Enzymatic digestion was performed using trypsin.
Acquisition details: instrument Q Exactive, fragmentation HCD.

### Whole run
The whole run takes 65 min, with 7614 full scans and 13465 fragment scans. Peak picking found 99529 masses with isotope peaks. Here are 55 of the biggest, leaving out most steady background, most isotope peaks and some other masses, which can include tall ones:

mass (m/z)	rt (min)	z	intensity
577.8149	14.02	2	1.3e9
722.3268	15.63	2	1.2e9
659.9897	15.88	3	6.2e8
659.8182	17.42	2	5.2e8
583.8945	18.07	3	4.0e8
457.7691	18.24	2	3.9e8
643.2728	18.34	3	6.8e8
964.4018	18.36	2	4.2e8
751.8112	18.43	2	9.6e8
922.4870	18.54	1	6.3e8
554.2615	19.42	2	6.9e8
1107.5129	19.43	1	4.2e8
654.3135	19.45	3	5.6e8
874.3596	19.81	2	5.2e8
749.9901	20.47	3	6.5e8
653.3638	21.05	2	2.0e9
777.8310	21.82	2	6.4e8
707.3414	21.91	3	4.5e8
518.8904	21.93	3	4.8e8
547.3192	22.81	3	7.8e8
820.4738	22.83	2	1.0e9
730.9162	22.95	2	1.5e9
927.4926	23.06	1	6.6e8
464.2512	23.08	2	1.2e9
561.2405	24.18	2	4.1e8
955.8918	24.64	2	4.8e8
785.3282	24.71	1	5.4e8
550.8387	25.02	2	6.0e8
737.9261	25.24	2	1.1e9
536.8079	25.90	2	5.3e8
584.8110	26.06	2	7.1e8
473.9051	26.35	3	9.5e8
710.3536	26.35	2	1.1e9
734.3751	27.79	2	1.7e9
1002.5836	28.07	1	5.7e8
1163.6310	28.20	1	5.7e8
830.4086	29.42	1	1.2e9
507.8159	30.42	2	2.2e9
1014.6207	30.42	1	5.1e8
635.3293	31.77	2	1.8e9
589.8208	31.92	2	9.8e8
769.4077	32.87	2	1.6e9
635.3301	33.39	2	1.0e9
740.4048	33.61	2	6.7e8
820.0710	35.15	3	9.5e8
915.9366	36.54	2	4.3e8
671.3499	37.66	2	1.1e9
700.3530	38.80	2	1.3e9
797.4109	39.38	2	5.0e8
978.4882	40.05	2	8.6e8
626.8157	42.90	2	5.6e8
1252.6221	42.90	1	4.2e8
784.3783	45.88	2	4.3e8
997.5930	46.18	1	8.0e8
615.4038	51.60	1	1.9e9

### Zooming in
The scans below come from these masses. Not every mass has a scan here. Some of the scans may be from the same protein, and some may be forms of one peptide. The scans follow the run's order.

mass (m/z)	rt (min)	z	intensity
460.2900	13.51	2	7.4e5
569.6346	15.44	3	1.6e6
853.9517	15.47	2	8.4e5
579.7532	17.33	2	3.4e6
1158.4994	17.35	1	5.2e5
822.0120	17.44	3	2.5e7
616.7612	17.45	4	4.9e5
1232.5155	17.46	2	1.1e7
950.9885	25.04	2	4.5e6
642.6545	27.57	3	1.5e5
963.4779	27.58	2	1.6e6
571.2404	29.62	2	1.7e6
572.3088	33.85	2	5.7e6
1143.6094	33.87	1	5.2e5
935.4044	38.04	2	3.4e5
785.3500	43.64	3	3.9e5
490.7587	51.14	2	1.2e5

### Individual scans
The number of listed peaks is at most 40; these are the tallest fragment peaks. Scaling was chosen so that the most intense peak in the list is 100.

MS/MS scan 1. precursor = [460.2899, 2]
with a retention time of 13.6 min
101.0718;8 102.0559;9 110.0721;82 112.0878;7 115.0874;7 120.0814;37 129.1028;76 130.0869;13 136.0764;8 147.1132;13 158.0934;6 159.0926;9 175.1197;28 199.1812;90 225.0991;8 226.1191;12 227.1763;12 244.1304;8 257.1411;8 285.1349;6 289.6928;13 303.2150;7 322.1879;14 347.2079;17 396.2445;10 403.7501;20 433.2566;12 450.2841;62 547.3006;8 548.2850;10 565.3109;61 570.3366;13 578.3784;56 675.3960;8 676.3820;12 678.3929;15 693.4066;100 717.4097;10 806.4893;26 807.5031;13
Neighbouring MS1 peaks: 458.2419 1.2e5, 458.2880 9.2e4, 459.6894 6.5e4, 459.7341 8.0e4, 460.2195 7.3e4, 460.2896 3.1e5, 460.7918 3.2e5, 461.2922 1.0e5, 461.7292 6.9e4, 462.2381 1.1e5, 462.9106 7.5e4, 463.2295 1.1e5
Ions assigned: {"immonium R-NH3": 112.0878, "immonium F": 120.0814, "y1-H2O": 129.1028, "y1-NH3": 130.0869, "y1": 147.1132, "a2": 199.1812, "b2": 227.1763, "int DK": 244.1304, "y4++": 289.6928, "y2": 303.2150, "y5++": 347.2079, "y6++": 403.7501, "y3-NH3": 433.2566, "y3": 450.2841, "int DKFR": 547.3006, "y4": 578.3784, "y5-H2O": 675.3960, "y5-NH3": 676.3820, "y5": 693.4066, "y6": 806.4893}
Rank 1: LLDKFRK
Confidence: 99%
Close rivals: none

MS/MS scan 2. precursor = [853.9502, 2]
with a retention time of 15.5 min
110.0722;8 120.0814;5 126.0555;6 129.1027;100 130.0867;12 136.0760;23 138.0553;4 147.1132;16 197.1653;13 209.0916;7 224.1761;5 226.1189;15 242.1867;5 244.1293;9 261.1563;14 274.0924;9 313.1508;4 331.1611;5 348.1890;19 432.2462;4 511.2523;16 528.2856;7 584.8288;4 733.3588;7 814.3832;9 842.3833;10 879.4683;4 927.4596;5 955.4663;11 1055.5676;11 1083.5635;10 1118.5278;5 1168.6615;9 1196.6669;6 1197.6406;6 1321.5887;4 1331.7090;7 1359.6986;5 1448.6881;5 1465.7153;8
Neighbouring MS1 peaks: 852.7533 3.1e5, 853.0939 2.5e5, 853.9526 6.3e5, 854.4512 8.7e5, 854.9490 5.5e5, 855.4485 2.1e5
Ions assigned: {"y1-H2O": 129.1027, "y1-NH3": 130.0867, "immonium Y": 136.0760, "y1": 147.1132, "b2-H2O": 224.1761, "b2": 242.1867, "y2-NH3": 244.1293, "y2": 261.1563, "y3-NH3": 331.1611, "y3": 348.1890, "y4": 511.2523, "y12++": 733.3588, "a9": 1055.5676, "b9": 1083.5635, "y12-NH3": 1448.6881, "y12": 1465.7153}
Rank 1: KIPERGEC(cam)IIYSNK
Confidence: 90%
Close rivals: none

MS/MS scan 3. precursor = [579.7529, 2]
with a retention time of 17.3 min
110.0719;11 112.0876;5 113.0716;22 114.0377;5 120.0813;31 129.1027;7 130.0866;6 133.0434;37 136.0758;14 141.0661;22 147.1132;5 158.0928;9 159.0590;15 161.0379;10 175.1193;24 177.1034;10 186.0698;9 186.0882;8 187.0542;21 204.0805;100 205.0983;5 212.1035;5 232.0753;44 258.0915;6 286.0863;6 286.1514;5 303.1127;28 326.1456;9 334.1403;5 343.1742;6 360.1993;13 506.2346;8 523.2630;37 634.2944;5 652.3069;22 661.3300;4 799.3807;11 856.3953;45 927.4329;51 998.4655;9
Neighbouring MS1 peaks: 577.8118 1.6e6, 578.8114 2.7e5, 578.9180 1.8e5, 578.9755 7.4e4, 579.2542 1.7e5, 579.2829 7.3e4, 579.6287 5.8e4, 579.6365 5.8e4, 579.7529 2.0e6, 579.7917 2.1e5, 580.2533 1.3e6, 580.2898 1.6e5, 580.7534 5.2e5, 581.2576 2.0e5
Ions assigned: {"immonium R-NH3": 112.0876, "immonium F": 120.0813, "a1": 133.0434, "immonium Y": 136.0758, "y1-NH3": 158.0928, "y1": 175.1193, "int GF-CO": 177.1034, "int GQ": 186.0882, "a2": 204.0805, "int GF": 205.0983, "b2": 232.0753, "y2-NH3": 286.1514, "b3": 303.1127, "int GFE": 334.1403, "y3-NH3": 343.1742, "y3": 360.1993, "y4-NH3": 506.2346, "y4": 523.2630, "y5-H2O": 634.2944, "y5": 652.3069, "y6": 799.3807, "y7": 856.3953, "y8": 927.4329, "y9": 998.4655}
Rank 1: C(cam)AAGFEYGQR
Confidence: 99%
Close rivals: none

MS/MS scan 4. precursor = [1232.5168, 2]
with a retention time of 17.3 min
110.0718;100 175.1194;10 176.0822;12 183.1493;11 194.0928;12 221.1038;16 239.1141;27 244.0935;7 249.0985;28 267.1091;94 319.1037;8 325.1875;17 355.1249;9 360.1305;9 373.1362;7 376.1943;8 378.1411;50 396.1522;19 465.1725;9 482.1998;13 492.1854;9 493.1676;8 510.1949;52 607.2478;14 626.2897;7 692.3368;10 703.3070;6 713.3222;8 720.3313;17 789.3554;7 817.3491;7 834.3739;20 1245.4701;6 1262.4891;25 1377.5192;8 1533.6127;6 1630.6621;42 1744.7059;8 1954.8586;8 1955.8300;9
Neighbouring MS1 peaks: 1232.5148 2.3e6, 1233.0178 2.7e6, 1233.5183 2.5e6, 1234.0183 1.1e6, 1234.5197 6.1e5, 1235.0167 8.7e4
Ions assigned: {"immonium H": 110.0718, "y1": 175.1194, "a2": 239.1141, "int EN": 244.0935, "b2-H2O": 249.0985, "b2": 267.1091, "int NPI": 325.1875, "int EEN-H2O": 355.1249, "int EEN": 373.1362, "y3": 376.1943, "b3-H2O": 378.1411, "b3": 396.1522, "a4": 482.1998, "b4-H2O": 492.1854, "b4-NH3": 493.1676, "b4": 510.1949, "b5": 607.2478, "y5": 626.2897, "a6": 692.3368, "b6-NH3": 703.3070, "y6": 713.3222, "b6": 720.3313, "b7-NH3": 817.3491, "b7": 834.3739, "y10-NH3": 1245.4701, "y10": 1262.4891, "y11": 1377.5192, "y13": 1533.6127, "y14": 1630.6621, "y15": 1744.7059}
Rank 1: HEENPINPGVDQC(cam)C(cam)TSSYSNR
Confidence: 99%
Close rivals: none

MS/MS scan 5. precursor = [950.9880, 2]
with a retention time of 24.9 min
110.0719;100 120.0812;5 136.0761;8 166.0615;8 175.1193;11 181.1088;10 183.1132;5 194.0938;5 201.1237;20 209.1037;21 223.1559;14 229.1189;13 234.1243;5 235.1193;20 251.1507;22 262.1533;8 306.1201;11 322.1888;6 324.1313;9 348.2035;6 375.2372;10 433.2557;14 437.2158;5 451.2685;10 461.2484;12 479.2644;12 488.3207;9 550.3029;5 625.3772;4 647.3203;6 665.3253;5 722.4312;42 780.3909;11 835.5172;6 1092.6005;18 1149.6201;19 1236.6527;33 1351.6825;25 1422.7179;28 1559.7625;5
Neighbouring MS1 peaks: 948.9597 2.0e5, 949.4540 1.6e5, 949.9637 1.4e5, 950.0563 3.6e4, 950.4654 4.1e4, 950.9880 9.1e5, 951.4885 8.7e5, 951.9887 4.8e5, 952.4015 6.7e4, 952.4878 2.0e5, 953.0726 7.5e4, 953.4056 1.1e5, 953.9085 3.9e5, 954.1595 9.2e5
Ions assigned: {"immonium H": 110.0719, "y1": 175.1193, "int HA-CO": 181.1088, "a2": 201.1237, "int HA": 209.1037, "int LH-CO": 223.1559, "b2": 229.1189, "int PH": 235.1193, "int LH": 251.1507, "y2": 262.1533, "int LHA": 322.1888, "int HAD": 324.1313, "int LPH": 348.2035, "y3": 375.2372, "int LHAD": 437.2158, "a4": 451.2685, "b4-H2O": 461.2484, "b4": 479.2644, "y4": 488.3207, "b5": 550.3029, "y5": 625.3772, "b6-H2O": 647.3203, "b6": 665.3253, "y6": 722.4312, "y14++": 780.3909, "y7": 835.5172, "y9": 1092.6005, "y10": 1149.6201, "y11": 1236.6527, "y12": 1351.6825, "y13": 1422.7179, "y14": 1559.7625}
Rank 1: EVLHADSGPC(cam)LPHLLSR
Confidence: 99%
Close rivals: none

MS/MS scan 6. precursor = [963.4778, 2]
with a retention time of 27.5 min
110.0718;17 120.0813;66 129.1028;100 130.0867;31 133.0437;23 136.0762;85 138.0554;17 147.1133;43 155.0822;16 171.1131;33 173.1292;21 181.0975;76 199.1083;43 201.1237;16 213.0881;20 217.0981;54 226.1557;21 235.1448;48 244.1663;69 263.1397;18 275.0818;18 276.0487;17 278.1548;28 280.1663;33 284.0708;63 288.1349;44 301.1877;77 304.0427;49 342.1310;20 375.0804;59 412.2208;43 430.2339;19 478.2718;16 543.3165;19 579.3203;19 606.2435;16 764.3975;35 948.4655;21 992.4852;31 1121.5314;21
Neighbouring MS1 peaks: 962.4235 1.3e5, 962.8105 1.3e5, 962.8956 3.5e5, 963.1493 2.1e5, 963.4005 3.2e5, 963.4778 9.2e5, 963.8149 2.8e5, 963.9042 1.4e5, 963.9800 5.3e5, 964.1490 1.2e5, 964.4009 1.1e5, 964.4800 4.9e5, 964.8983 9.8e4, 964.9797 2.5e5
Ions assigned: {"y1-H2O": 129.1028, "y1-NH3": 130.0867, "immonium C(cam)": 133.0437, "immonium Y": 136.0762, "y1": 147.1133, "a2": 235.1448, "b2": 263.1397, "y2": 278.1548, "int PTVN": 412.2208, "int QTSL": 430.2339, "y4": 478.2718, "y5": 579.3203, "y7": 764.3975}
Rank 1: VYPTVNC(cam)QSLGQTSLMK
Confidence: 90%
Close rivals: none

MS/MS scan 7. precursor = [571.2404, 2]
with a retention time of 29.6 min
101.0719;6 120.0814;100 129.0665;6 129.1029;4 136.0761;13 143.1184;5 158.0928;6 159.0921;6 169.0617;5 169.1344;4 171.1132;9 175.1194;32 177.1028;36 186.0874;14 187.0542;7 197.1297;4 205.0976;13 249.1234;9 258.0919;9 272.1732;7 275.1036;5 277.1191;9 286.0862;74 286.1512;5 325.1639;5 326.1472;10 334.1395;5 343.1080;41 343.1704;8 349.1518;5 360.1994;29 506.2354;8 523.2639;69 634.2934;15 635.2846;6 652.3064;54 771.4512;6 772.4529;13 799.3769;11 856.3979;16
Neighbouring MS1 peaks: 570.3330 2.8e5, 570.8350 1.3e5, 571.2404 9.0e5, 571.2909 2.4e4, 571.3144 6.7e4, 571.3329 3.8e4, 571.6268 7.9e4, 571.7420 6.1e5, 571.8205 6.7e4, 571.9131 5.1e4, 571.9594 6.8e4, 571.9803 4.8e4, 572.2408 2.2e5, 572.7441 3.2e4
Compared with scan 3, this peptide measures about 17.02 Da lighter. Shared peaks include that scan's y1, y3, y4, y5, y6 and y7. Moved by the same mass: that scan's b3 to 286.0862.
Ions assigned: {"immonium Q": 101.0719, "immonium F": 120.0814, "int AG": 129.0665, "immonium Y": 136.0761, "y1-NH3": 158.0928, "y1": 175.1194, "int GF-CO": 177.1028, "int GQ": 186.0874, "a2": 187.0542, "int GF": 205.0976, "int FE-CO": 249.1234, "a3": 258.0919, "int FE": 277.1191, "b3": 286.0862, "y2-NH3": 286.1512, "int GFE": 334.1395, "b4": 343.1080, "y3-NH3": 343.1704, "int YGQ": 349.1518, "y3": 360.1994, "y4-NH3": 506.2354, "y4": 523.2639, "y5-H2O": 634.2934, "y5-NH3": 635.2846, "y5": 652.3064, "y6": 799.3769, "y7": 856.3979}
Rank 1: C(pyrocam)AAGFEYGQR
Confidence: 70%
Close rivals: none

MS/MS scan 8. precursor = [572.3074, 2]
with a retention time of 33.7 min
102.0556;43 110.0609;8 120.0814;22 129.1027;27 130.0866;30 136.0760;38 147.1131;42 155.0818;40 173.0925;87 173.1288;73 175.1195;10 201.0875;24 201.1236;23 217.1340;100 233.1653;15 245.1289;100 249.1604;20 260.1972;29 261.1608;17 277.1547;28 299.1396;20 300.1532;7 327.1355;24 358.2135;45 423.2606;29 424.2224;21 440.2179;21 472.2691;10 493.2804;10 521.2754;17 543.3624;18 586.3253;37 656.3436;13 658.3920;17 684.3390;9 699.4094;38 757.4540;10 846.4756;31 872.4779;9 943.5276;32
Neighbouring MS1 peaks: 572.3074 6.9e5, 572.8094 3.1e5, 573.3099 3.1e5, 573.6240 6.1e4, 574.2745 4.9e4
Ions assigned: {"immonium E": 102.0556, "immonium F": 120.0814, "y1-H2O": 129.1027, "y1-NH3": 130.0866, "immonium Y": 136.0760, "y1": 147.1131, "a2": 173.0925, "b2": 201.0875, "y2": 260.1972, "int PFI": 358.2135, "y3": 423.2606, "int FIY": 424.2224, "int IYY": 440.2179, "y7++": 472.2691, "int PFIY": 521.2754, "y4": 586.3253, "int PFIYY": 684.3390, "y5": 699.4094, "y6": 846.4756, "y7": 943.5276}
Rank 1: AEPFIYYLK
Confidence: 99%
Close rivals: none

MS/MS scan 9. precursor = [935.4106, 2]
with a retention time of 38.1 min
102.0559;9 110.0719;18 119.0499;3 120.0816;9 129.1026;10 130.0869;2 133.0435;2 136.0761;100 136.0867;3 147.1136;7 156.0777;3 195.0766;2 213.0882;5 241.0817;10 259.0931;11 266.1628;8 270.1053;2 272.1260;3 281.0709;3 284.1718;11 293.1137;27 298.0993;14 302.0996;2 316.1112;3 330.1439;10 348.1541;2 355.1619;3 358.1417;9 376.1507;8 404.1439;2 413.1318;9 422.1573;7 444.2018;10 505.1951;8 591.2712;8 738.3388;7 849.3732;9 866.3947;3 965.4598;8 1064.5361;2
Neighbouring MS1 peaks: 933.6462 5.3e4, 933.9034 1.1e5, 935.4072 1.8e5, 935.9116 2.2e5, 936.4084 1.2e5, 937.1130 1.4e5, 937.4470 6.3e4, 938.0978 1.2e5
Ions assigned: {"immonium E": 102.0559, "immonium H": 110.0719, "immonium F": 120.0816, "y1-H2O": 129.1026, "y1-NH3": 130.0869, "immonium C(cam)": 133.0435, "immonium Y": 136.0761, "y1": 147.1136, "b2-H2O": 195.0766, "b2": 213.0882, "int EE-H2O": 241.0817, "int EE": 259.0931, "y2-H2O": 266.1628, "int GDV": 272.1260, "y2": 284.1718, "int YE": 293.1137, "int C(cam)H": 298.0993, "int EGD": 302.0996, "a3": 348.1541, "b3-H2O": 358.1417, "b3": 376.1507, "int YEE-H2O": 404.1439, "int YEE": 422.1573, "y3": 444.2018, "b4": 505.1951, "y4": 591.2712, "y5": 738.3388, "y6-NH3": 849.3732, "y6": 866.3947, "y7": 965.4598, "y8": 1064.5361}
Rank 1: (pyro)-QTYEEGDVVQFFC(cam)HK
Confidence: 99%
Close rivals: none

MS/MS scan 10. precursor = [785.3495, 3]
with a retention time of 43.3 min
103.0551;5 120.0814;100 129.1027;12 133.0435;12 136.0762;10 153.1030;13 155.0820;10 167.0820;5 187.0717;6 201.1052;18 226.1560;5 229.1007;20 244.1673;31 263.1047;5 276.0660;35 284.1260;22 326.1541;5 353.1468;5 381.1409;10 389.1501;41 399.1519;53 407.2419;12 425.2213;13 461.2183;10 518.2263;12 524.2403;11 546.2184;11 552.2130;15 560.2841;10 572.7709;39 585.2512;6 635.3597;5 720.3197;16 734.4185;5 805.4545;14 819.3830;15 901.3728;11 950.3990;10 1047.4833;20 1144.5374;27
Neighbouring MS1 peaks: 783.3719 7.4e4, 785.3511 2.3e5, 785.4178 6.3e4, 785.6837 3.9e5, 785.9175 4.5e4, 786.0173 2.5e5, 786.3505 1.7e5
Ions assigned: {"immonium F": 120.0814, "y1-H2O": 129.1027, "a1": 133.0435, "immonium Y": 136.0762, "int PG": 155.0820, "int GE": 187.0717, "int PM-CO": 201.1052, "y2-H2O": 226.1560, "int PM": 229.1007, "y2": 244.1673, "int DF": 263.1047, "b2": 276.0660, "int PGE": 284.1260, "int PPM": 326.1541, "b3": 389.1501, "int PGED": 399.1519, "int PPMV": 425.2213, "y4": 461.2183, "y9++": 524.2403, "int PGEDF": 546.2184, "b4": 552.2130, "y5": 560.2841, "y10++": 572.7709, "int PPMVC(cam)": 585.2512, "y6": 720.3197, "y7": 819.3830, "y9": 1047.4833, "y10": 1144.5374}
Rank 1: C(cam)DLYPGEDFLPPMVC(cam)VGC(cam)PK
Confidence: 99%
Close rivals: none

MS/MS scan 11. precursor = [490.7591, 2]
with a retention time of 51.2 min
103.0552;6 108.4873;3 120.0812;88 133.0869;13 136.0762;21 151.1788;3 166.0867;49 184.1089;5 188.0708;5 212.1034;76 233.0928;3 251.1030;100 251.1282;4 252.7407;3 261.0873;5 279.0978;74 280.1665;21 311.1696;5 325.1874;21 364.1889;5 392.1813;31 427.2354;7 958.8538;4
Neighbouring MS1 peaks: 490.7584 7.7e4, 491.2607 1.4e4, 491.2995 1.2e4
Ions assigned: {"immonium F": 120.0812, "immonium Y": 136.0762, "y1": 166.0867, "int PN-CO": 184.1089, "int PN": 212.1034, "a2": 251.1030, "b2-H2O": 261.0873, "b2": 279.0978, "int VPN": 311.1696, "int PNL": 325.1874, "a3": 364.1889, "b3": 392.1813}
Rank 1: DYIVPNLF
Confidence: 85%
Close rivals: none

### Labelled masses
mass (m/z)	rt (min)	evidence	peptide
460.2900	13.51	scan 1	LLDKFRK
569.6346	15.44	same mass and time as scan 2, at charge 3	KIPERGEC(cam)IIYSNK
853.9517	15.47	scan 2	KIPERGEC(cam)IIYSNK
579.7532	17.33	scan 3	C(cam)AAGFEYGQR
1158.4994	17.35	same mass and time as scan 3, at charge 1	C(cam)AAGFEYGQR
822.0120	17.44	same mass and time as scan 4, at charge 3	HEENPINPGVDQC(cam)C(cam)TSSYSNR
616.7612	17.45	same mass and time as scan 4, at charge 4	HEENPINPGVDQC(cam)C(cam)TSSYSNR
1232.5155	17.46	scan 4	HEENPINPGVDQC(cam)C(cam)TSSYSNR
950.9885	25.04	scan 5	EVLHADSGPC(cam)LPHLLSR
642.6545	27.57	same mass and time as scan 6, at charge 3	VYPTVNC(cam)QSLGQTSLMK
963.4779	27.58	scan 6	VYPTVNC(cam)QSLGQTSLMK
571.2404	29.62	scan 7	C(pyrocam)AAGFEYGQR (uncertain)
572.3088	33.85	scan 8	AEPFIYYLK
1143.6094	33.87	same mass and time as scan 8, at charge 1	AEPFIYYLK
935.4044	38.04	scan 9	(pyro)-QTYEEGDVVQFFC(cam)HK
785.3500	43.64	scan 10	C(cam)DLYPGEDFLPPMVC(cam)VGC(cam)PK
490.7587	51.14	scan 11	DYIVPNLF